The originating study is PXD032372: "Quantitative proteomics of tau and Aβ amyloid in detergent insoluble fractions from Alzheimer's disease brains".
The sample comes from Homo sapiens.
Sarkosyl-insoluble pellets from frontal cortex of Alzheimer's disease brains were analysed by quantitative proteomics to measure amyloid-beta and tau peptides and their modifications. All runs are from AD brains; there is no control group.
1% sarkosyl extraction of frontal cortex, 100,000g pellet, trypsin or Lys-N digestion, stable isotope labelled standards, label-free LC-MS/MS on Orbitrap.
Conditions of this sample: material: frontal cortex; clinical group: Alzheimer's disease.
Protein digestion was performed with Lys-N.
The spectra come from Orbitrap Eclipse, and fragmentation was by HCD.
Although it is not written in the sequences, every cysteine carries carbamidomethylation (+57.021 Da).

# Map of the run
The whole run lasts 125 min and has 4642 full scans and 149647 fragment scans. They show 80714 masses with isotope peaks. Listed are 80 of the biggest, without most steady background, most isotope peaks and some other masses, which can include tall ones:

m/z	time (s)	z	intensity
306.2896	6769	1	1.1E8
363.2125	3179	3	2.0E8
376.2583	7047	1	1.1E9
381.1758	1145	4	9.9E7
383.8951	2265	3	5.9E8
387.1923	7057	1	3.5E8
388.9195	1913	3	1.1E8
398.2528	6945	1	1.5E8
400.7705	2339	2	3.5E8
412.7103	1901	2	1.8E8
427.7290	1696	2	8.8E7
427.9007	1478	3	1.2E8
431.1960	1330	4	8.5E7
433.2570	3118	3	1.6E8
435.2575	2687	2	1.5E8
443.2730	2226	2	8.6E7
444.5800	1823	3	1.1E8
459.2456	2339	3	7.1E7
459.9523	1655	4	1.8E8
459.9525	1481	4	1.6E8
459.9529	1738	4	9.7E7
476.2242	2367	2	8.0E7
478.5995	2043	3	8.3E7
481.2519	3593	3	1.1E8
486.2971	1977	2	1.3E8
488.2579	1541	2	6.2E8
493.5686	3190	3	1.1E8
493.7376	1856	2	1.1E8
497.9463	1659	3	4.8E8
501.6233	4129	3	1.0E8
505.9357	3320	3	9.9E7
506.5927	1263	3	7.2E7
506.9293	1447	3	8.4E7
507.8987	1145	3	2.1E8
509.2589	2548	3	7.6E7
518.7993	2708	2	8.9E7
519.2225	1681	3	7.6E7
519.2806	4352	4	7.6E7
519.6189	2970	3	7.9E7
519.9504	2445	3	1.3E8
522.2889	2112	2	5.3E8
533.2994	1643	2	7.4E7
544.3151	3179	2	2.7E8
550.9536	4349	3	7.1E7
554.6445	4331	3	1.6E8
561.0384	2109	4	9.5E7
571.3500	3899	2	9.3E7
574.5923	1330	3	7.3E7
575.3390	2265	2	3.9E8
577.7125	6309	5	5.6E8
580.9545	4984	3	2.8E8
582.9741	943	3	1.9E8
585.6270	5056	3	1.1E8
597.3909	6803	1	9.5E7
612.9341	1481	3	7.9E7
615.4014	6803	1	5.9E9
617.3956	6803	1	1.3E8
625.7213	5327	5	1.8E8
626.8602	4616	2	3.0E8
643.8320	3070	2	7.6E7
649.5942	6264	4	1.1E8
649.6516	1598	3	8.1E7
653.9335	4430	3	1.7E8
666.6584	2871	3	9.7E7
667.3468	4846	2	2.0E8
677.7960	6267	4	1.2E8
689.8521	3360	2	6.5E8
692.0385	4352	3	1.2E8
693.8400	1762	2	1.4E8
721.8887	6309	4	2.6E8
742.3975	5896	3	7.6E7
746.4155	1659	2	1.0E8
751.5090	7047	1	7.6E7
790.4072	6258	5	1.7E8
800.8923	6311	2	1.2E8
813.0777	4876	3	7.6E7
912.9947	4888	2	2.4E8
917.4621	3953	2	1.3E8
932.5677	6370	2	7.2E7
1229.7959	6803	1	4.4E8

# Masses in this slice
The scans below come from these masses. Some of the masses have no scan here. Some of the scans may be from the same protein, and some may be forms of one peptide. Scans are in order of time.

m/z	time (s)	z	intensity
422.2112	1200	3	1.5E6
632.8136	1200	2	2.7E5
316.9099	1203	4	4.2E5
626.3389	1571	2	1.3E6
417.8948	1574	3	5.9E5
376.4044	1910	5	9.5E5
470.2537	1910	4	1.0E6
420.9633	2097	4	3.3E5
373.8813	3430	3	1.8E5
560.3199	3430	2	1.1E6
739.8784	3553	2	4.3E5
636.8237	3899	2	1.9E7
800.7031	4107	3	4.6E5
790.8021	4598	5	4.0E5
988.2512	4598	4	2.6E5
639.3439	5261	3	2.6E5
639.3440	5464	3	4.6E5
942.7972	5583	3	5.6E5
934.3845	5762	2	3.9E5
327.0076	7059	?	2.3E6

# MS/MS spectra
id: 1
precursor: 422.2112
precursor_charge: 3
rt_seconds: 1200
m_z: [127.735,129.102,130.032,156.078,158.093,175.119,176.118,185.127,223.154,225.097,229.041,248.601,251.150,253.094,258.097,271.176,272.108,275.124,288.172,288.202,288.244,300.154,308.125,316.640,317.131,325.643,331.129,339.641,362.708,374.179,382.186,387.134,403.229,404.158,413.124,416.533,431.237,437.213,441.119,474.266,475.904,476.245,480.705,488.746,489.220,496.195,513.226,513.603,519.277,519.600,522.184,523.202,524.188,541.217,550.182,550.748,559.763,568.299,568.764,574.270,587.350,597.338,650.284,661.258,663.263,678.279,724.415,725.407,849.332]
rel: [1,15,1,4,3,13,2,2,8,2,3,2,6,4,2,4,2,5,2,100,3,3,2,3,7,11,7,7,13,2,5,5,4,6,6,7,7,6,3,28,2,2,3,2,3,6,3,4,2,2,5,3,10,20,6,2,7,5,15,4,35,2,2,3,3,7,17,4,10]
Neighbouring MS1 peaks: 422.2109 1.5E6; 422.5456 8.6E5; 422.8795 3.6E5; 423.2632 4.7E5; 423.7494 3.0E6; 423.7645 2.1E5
Peak labels: 175.119 (y_1) | 288.202 (y_2) | 403.229 (y_3) | 474.266 (y_4) | 587.350 (y_5) | 724.415 (y_6) | 362.708 (y_6++) | 431.237 (y_7++) | 488.746 (y_8++) | 568.764 (y_9++) | 404.158 (b_3) | 541.217 (b_4) | 678.279 (b_5) | 339.641 (b_5++) | 489.220 (b_8++) | 158.093 (y_1-NH3) | 271.176 (y_2-NH3) | 559.763 (y_9-H2O++) | 272.108 (b_2-NH3) | 387.134 (b_3-NH3) | 523.202 (b_4-H2O) | 524.188 (b_4-NH3) | 331.129 (b_5-NH3++) | 480.705 (b_8-NH3++) | 513.226 (a_4) | 650.284 (a_5) | 416.533 (parent-NH3+++) | 185.127 (int IA) | 223.154 (int HI-CO) | 225.097 (int DH-CO) | 251.150 (int HI) | 253.094 (int DH) | 275.124 (int HH) | 300.154 (int IAD) | 413.124 (int CDH) | 437.213 (int HIAD) | 550.182 (int CDHH)
Peptide matches:
1) KCDHHIADLR | confident, 99%
Protein: Growth arrest-specific protein 7 (GAS7, O60861)

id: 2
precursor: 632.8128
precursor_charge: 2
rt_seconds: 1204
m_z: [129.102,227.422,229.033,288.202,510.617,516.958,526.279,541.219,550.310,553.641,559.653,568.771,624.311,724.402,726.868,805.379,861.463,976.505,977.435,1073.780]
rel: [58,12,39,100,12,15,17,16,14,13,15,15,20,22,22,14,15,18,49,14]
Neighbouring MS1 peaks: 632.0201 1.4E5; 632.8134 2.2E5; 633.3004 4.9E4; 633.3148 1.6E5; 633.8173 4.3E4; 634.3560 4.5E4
Same neutral mass as scan 1, in a different charge state and at about the same time. The peaks in common include scan 1's b_4, y_2, y_6 and y_9++.
Peak labels: 288.202 (y_2) | 724.402 (y_6) | 861.463 (y_7) | 976.505 (y_8) | 568.771 (y_9++) | 541.219 (b_4) | 977.435 (b_8) | 624.311 (parent-NH3++)
Peptide matches:
1) KCDHHIADLR | confident, 99%
Protein: Growth arrest-specific protein 7 (GAS7, O60861)

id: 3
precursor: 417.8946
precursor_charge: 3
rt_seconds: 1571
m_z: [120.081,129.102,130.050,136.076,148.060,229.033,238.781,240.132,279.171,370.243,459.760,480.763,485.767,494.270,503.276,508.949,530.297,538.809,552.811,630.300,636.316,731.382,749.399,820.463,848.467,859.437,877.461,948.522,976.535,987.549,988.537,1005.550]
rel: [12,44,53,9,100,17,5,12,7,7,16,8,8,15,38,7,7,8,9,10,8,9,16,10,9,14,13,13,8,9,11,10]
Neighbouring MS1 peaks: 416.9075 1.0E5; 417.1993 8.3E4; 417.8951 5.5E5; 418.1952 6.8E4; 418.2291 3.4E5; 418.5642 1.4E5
Peak labels: 148.060 (y_1) | 370.243 (b_3) | 459.760 (b_8++) | 1005.550 (b_9) | 503.276 (b_9++) | 552.811 (b_10++) | 130.050 (y_1-H2O) | 240.132 (b_2-NH3) | 120.081 (b_2-H2O++) | 494.270 (b_9-H2O++) | 136.076 (immonium Y)
Peptide matches:
1) KQLASRYASVE | fairly confident, 90%
Protein: Growth arrest-specific protein 7 (GAS7, O60861)

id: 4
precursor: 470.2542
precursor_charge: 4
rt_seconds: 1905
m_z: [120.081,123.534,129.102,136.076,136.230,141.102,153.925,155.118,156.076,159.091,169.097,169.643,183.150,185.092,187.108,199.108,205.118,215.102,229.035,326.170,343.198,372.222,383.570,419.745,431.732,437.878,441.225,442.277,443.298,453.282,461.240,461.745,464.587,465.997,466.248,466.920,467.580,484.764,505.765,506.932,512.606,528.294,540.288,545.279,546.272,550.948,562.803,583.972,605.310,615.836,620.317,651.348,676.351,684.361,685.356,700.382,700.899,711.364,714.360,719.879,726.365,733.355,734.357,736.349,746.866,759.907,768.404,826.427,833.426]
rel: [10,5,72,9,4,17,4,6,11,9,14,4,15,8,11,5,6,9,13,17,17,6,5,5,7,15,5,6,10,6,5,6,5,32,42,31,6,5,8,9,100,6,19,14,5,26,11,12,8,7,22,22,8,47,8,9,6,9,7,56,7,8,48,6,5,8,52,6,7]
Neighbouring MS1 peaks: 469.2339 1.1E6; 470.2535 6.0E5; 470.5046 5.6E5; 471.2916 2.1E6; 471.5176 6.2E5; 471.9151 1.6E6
Peak labels: 156.076 (y_1) | 540.288 (y_4) | 726.365 (y_5) | 562.803 (y_8++) | 620.317 (y_9++) | 684.361 (y_10++) | 719.879 (y_11++) | 768.404 (y_12++) | 512.606 (y_12+++) | 550.948 (y_13+++) | 583.972 (y_14+++) | 343.198 (b_3) | 711.364 (y_11-NH3++) | 326.170 (b_3-NH3) | 465.997 (parent-NH3++++) | 141.102 (int PA-CO) | 169.097 (int PA) | 187.108 (int VD-CO) | 215.102 (int VD) | 159.091 (immonium W) | 466.248 (parent-NH3++++ M+1)
Peptide matches:
1) KVDPAKDRELWVREH | confident, 99%
Protein: Growth arrest-specific protein 7 (GAS7, O60861)

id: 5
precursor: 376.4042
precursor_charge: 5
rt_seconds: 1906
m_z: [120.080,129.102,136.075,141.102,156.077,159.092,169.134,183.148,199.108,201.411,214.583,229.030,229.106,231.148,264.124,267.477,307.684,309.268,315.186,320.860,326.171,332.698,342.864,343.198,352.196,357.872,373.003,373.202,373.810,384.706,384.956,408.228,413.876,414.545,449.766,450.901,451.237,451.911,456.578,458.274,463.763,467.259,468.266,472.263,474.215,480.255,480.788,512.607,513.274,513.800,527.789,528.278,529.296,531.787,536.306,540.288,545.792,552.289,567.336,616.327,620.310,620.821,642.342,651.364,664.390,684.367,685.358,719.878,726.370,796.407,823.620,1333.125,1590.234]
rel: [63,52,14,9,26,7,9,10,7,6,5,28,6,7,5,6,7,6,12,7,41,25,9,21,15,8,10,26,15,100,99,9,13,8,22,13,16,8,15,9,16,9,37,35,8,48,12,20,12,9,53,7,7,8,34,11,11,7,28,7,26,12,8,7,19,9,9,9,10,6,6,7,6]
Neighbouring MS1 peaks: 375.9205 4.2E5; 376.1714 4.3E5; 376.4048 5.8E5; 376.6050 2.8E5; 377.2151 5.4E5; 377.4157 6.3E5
Same neutral mass as scan 4, at another charge and at about the same time. Shared peaks include that scan's b_3, y_1, y_4, y_5, y_9++, y_10++, y_11++ and y_12+++.
Peak labels: 156.077 (y_1) | 540.288 (y_4) | 726.370 (y_5) | 620.310 (y_9++) | 413.876 (y_9+++) | 684.367 (y_10++) | 456.578 (y_10+++) | 719.878 (y_11++) | 480.255 (y_11+++) | 512.607 (y_12+++) | 343.198 (b_3) | 326.171 (b_3-NH3) | 373.003 (parent-NH3^5) | 528.278 (int ELWV) | 159.092 (immonium W)
Peptide matches:
1) KVDPAKDRELWVREH | confident, 99%
Protein: Growth arrest-specific protein 7 (GAS7, O60861)

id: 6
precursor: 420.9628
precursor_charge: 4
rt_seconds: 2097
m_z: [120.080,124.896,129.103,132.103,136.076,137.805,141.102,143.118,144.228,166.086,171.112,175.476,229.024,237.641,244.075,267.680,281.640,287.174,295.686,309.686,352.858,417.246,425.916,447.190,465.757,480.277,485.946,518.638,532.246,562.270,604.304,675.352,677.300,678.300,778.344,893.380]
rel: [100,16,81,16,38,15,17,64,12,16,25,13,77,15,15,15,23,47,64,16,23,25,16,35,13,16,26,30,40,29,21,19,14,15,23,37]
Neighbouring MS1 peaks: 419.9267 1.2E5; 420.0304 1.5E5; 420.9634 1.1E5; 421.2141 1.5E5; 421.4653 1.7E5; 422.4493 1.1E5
Peak labels: 562.270 (y_4) | 281.640 (y_4++) | 677.300 (y_5) | 778.344 (y_6) | 893.380 (y_7) | 447.190 (y_7++) | 532.246 (y_9++) | 129.103 (b_2++) | 309.686 (b_5++) | 143.118 (int GL-CO) | 171.112 (int GL) | 120.080 (immonium F) | 136.076 (immonium Y)
Peptide matches:
1) KKDFVGLDTDSRHY | fairly confident, 90%
Protein: Isoform 2 of Trafficking protein particle complex subunit 9 (TRAPPC9, Q96Q05-2) (or a close relative)

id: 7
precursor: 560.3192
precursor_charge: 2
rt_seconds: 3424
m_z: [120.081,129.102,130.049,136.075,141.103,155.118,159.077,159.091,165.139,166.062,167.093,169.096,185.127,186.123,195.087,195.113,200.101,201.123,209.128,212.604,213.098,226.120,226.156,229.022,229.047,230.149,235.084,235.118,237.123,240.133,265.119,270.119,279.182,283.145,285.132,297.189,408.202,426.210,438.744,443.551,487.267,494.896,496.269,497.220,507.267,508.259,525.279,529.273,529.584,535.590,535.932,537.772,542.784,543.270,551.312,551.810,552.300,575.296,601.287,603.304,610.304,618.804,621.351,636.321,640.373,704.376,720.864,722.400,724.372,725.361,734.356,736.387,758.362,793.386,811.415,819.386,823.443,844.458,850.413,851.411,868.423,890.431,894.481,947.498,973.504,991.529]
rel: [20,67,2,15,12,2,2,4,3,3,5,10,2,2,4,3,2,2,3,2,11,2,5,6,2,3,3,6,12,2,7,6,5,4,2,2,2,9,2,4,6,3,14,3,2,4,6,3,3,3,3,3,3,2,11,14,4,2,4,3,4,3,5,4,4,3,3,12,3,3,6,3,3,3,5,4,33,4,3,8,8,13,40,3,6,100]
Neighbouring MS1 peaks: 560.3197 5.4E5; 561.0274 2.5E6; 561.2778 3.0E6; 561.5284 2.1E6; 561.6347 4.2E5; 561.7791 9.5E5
Peak labels: 508.259 (y_3) | 621.351 (y_4) | 722.400 (y_5) | 823.443 (y_6) | 894.481 (y_7) | 991.529 (y_8) | 496.269 (y_8++) | 226.156 (b_2) | 297.189 (b_3) | 704.376 (y_5-H2O) | 438.744 (y_7-H2O++) | 487.267 (y_8-H2O++) | 209.128 (b_2-NH3) | 279.182 (b_3-H2O) | 551.312 (parent-H2O++) | 551.810 (parent-NH3++) | 141.103 (int PA-CO) | 169.096 (int PA) | 640.373 (int PATTIR) | 120.081 (immonium F) | 159.091 (immonium W)
Peptide matches:
1) KPATTIRWF | confident, 99%
Protein: Cell adhesion molecule 1 (CADM1, Q9BY67)

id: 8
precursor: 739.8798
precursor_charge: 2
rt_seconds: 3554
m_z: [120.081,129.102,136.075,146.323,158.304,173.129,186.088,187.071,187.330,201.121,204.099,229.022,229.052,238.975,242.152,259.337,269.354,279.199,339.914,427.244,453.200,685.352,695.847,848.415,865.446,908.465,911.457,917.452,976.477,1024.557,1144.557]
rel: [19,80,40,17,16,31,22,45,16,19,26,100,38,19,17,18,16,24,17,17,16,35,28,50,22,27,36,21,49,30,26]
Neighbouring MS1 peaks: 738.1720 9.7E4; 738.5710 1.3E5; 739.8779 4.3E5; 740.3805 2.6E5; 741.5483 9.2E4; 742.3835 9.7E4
Peak labels: 204.099 (y_2) | 865.446 (y_8) | 685.352 (b_6) | 848.415 (b_7) | 976.477 (b_8) | 186.088 (y_2-H2O) | 187.071 (y_2-NH3) | 1144.557 (b_10-H2O) | 136.075 (immonium Y)
Peptide matches:
1) KLQDEAYQVSLQG | fairly confident, 90%
Protein: Dystrobrevin alpha (DTNA, Q9Y4J8)

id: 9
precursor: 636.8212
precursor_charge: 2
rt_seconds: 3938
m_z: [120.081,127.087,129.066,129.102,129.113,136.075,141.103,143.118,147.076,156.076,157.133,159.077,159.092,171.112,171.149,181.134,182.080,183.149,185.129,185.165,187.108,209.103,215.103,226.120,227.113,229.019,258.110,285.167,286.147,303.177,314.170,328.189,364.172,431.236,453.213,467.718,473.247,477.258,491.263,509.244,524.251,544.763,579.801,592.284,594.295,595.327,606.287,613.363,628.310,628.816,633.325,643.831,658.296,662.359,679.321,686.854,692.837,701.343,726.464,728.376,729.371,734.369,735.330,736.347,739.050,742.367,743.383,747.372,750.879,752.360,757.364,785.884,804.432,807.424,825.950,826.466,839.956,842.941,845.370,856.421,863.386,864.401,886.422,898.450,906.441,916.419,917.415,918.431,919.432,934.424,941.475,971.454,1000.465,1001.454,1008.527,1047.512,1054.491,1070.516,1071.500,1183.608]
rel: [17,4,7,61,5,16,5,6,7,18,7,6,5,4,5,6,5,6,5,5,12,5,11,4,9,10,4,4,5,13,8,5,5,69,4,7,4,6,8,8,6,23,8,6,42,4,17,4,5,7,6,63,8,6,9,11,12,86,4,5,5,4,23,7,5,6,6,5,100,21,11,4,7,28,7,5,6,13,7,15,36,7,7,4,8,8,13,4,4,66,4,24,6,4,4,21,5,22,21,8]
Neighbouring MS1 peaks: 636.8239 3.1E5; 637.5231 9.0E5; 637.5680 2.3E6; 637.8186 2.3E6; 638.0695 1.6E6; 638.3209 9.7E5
Peak labels: no ion series assigned
Peptide matches: unassigned
Part of the spectrum fits: KGFGTDEQAIVDVVANRSNDQRQ, charge 4, m/z 637.57; its peaks: 147.076 (y_1) | 303.177 (y_2) | 431.236 (y_3) | 491.263 (b_5) | 606.287 (b_6) | 735.330 (b_7) | 863.386 (b_8) | 934.424 (b_9) | 1047.512 (b_10)

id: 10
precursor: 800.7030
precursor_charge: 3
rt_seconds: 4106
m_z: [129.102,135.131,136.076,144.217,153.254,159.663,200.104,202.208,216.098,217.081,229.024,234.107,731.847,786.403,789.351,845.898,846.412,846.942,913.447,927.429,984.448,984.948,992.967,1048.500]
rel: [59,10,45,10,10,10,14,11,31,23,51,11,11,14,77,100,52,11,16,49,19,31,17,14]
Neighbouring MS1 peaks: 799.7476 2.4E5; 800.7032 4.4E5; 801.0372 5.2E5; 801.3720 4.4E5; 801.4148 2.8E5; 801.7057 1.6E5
Peak labels: 234.107 (y_2) | 731.847 (b_13++) | 789.351 (b_14++) | 845.898 (b_15++) | 927.429 (b_16++) | 984.448 (b_17++) | 1048.500 (b_18++) | 216.098 (y_2-H2O) | 217.081 (y_2-NH3) | 200.104 (int QA) | 136.076 (immonium Y) | 984.948 (b_17++ M+1)
Peptide matches:
1) KSTQAGDDLMRCVDLYNQAQS | fairly confident, 90%
Protein: Growth arrest-specific protein 7 (GAS7, O60861)

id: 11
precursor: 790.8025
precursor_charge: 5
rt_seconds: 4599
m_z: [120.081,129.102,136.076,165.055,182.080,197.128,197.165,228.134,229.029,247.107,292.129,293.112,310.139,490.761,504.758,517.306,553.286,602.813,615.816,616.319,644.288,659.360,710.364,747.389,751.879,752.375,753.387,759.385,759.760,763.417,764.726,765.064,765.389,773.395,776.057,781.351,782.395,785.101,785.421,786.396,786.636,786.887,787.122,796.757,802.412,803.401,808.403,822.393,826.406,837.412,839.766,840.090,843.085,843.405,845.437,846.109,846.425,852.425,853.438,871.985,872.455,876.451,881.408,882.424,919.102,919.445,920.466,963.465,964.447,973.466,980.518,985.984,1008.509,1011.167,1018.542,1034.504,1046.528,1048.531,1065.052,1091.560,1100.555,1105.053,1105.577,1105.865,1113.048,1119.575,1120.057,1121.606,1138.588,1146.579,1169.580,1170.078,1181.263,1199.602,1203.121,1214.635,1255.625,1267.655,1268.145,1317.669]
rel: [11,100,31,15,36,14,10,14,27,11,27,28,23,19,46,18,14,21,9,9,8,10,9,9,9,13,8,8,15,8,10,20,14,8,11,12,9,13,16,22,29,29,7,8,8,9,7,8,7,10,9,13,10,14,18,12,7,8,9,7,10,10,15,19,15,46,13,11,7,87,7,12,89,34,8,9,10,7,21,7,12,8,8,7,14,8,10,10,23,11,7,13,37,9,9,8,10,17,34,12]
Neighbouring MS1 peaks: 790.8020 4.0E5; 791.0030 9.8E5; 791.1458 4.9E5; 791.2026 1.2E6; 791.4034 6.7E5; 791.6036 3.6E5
Peak labels: 182.080 (y_1) | 310.139 (y_2) | 1199.602 (y_9) | 782.395 (y_20+++) | 852.425 (b_7) | 1008.509 (b_9) | 504.758 (b_9++) | 1105.577 (b_10) | 553.286 (b_10++) | 602.813 (b_11++) | 659.360 (b_12++) | 803.401 (b_14++) | 985.984 (b_17++) | 1034.504 (b_18++) | 1119.575 (b_20++) | 1170.078 (b_21++) | 1255.625 (b_23++) | 837.412 (b_23+++) | 1100.555 (b_29+++) | 1181.263 (b_31+++) | 292.129 (y_2-H2O) | 293.112 (y_2-NH3) | 980.518 (a_9) | 136.076 (immonium Y)
Peptide matches:
1) KVHKEDDGVPVICQVEHPAVTGNLQTQRYLEVQY | fairly confident, 90%
Protein: Cell adhesion molecule 1 (CADM1, Q9BY67)

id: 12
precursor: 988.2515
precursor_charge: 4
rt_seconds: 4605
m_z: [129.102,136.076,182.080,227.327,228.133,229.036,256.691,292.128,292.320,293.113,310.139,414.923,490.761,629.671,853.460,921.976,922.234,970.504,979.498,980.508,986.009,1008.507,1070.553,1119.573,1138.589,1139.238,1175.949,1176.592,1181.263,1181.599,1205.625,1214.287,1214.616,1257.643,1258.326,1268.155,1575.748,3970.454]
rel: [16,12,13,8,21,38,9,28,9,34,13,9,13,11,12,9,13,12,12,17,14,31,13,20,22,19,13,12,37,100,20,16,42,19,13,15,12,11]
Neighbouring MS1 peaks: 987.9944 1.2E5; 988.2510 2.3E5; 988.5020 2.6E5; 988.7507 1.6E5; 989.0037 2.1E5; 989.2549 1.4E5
Same neutral mass as scan 11, at another charge and at about the same time. Shared peaks include that scan's b_9, b_20++, b_31+++, y_1 and y_2.
Peak labels: 182.080 (y_1) | 310.139 (y_2) | 970.504 (y_7) | 1008.507 (b_9) | 1119.573 (b_20++) | 1181.263 (b_31+++) | 1214.287 (b_32+++) | 292.128 (y_2-H2O) | 293.113 (y_2-NH3) | 1181.599 (y_9-H2O) | 980.508 (a_9) | 228.133 (int QV) | 136.076 (immonium Y) | 1214.616 (b_32+++ M+1)
Peptide matches:
1) KVHKEDDGVPVICQVEHPAVTGNLQTQRYLEVQY | tentative, 60%
2) anything else | tentative, 40%
Protein: Cell adhesion molecule 1 (CADM1, Q9BY67), if the peptide is right

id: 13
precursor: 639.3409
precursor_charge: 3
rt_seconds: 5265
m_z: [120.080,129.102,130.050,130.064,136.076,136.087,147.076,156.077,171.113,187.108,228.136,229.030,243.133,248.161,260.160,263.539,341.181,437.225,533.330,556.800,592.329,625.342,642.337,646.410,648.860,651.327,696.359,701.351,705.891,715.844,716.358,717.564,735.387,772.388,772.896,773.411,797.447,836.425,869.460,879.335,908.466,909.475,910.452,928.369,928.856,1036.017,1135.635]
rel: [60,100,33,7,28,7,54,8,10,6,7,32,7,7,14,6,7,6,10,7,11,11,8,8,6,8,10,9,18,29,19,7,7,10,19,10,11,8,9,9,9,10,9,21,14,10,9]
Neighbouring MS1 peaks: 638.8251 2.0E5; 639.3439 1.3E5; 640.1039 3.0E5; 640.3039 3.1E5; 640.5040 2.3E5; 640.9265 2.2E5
Peak labels: 147.076 (y_1) | 260.160 (y_2) | 129.102 (b_2++) | 651.327 (b_13++) | 715.844 (b_14++) | 772.388 (b_15++) | 130.050 (y_1-NH3) | 243.133 (y_2-NH3) | 171.113 (int VA) | 228.136 (int VAG) | 341.181 (int KDP) | 120.080 (immonium F)
Peptide matches:
1) KKDPQGN(deam)GTVAGFELLLQ | fairly confident, 85%
2) KKDPQ(deam)GNGTVAGFELLLQ | doubtful, 5%
The fragments leave the site open.
Protein: Growth arrest-specific protein 7 (GAS7, O60861)

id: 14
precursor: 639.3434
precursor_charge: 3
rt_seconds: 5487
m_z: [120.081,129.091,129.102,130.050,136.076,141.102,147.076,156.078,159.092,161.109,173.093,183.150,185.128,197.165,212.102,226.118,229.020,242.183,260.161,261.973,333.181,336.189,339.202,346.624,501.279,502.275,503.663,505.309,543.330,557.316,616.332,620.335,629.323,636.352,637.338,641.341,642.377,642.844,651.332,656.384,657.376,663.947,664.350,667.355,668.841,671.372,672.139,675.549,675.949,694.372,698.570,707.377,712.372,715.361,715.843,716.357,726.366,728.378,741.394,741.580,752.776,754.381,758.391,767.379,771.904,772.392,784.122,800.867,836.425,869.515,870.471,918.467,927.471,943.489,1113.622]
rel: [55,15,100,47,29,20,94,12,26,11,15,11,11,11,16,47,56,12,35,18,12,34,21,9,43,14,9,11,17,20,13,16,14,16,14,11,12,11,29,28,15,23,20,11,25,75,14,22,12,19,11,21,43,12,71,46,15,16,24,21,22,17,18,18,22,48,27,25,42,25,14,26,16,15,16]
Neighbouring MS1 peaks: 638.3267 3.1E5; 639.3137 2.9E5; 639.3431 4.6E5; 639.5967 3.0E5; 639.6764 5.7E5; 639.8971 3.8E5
The same precursor as scan 13, but 4 min later. Recurring here: scan 13's b_2++, b_13++, b_14++, b_15++, y_1 and y_2.
Peak labels: 147.076 (y_1) | 260.161 (y_2) | 129.102 (b_2++) | 927.471 (b_9) | 651.332 (b_13++) | 715.843 (b_14++) | 772.392 (b_15++) | 130.050 (y_1-NH3) | 636.352 (b_6-H2O) | 637.338 (b_6-NH3) | 120.081 (immonium F)
Peptide matches:
1) KKDPQGN(deam)GTVAGFELLLQ | fairly confident, 85%
2) anything else | doubtful, 15%
Protein: Growth arrest-specific protein 7 (GAS7, O60861)

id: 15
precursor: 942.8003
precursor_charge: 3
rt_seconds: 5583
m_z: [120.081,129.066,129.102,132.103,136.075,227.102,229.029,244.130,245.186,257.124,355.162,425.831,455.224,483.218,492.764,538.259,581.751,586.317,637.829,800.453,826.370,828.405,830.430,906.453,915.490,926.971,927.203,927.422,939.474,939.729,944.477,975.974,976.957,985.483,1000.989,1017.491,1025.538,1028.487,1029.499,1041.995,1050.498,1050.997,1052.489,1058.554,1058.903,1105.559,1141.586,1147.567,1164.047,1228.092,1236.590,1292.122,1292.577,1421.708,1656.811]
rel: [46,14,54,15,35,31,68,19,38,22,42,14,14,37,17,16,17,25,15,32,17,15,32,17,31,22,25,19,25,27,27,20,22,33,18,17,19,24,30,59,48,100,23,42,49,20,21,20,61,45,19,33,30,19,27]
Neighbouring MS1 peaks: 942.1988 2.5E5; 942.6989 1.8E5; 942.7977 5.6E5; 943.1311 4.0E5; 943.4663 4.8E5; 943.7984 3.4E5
Peak labels: 132.103 (y_1) | 245.186 (y_2) | 1228.092 (y_21++) | 586.317 (b_5) | 800.453 (b_7) | 637.829 (b_11++) | 1421.708 (b_12) | 828.405 (b_14++) | 1050.498 (b_18++) | 355.162 (b_3-NH3) | 455.224 (b_4-H2O) | 975.974 (b_17-H2O++) | 1041.995 (b_18-NH3++) | 483.218 (int PEQQ) | 120.081 (immonium F) | 1050.997 (b_18++ M+1)
Peptide matches:
1) KENTITINCVTFPHPDTMPEQQLL | fairly confident, 90%
Protein: Growth arrest-specific protein 7 (GAS7, O60861)

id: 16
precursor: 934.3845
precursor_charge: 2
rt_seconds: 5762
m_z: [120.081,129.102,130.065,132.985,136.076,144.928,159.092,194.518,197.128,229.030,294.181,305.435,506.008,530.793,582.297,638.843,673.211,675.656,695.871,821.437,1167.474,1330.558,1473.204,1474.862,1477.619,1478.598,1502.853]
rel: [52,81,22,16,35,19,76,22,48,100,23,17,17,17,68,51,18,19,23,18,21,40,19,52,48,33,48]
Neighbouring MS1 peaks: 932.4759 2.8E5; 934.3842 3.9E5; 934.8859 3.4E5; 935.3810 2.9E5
Peak labels: 1167.474 (b_9) | 1330.558 (b_10) | 1477.619 (b_11) | 120.081 (immonium F) | 136.076 (immonium Y) | 159.092 (immonium W)
Peptide matches:
1) KPTEWSYCDYFWAD | tentative, 60%
2) anything else | tentative, 40%
Protein: Growth arrest-specific protein 7 (GAS7, O60861), if the peptide is right

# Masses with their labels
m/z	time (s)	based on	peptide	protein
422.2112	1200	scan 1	KCDHHIADLR	GAS7
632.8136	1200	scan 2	KCDHHIADLR	GAS7
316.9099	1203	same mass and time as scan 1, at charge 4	KCDHHIADLR	GAS7
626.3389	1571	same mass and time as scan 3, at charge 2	KQLASRYASVE	GAS7
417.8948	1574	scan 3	KQLASRYASVE	GAS7
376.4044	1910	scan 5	KVDPAKDRELWVREH	GAS7
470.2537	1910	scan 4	KVDPAKDRELWVREH	GAS7
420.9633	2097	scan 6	KKDFVGLDTDSRHY	TRAPPC9 (or a close relative)
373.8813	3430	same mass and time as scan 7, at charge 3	KPATTIRWF	CADM1
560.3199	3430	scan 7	KPATTIRWF	CADM1
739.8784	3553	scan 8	KLQDEAYQVSLQG	DTNA
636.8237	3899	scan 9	unlabelled	-
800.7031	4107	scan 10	KSTQAGDDLMRCVDLYNQAQS	GAS7
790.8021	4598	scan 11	KVHKEDDGVPVICQVEHPAVTGNLQTQRYLEVQY	CADM1
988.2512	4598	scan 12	KVHKEDDGVPVICQVEHPAVTGNLQTQRYLEVQY (uncertain)	CADM1, if the peptide is right
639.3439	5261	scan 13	KKDPQGN(deam)GTVAGFELLLQ (site uncertain)	GAS7
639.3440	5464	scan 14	KKDPQGN(deam)GTVAGFELLLQ	GAS7
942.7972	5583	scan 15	KENTITINCVTFPHPDTMPEQQLL	GAS7
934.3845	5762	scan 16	KPTEWSYCDYFWAD (uncertain)	GAS7, if the peptide is right
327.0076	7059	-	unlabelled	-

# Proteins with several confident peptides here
- Scans 1, 2, 3, 4, 5, 10, 13, 14 and 15: 6 peptides of Growth arrest-specific protein 7 (GAS7, O60861). These scans cover residues 170-193, 208-225, 317-337, 375-395 and 450-464 of its 476 residues. Scan 16 may belong here too.
- Scans 7 and 11: 2 peptides of Cell adhesion molecule 1 (CADM1, Q9BY67). These scans cover residues 172-180 and 208-241 of its 442 residues. Scan 12 may belong here too.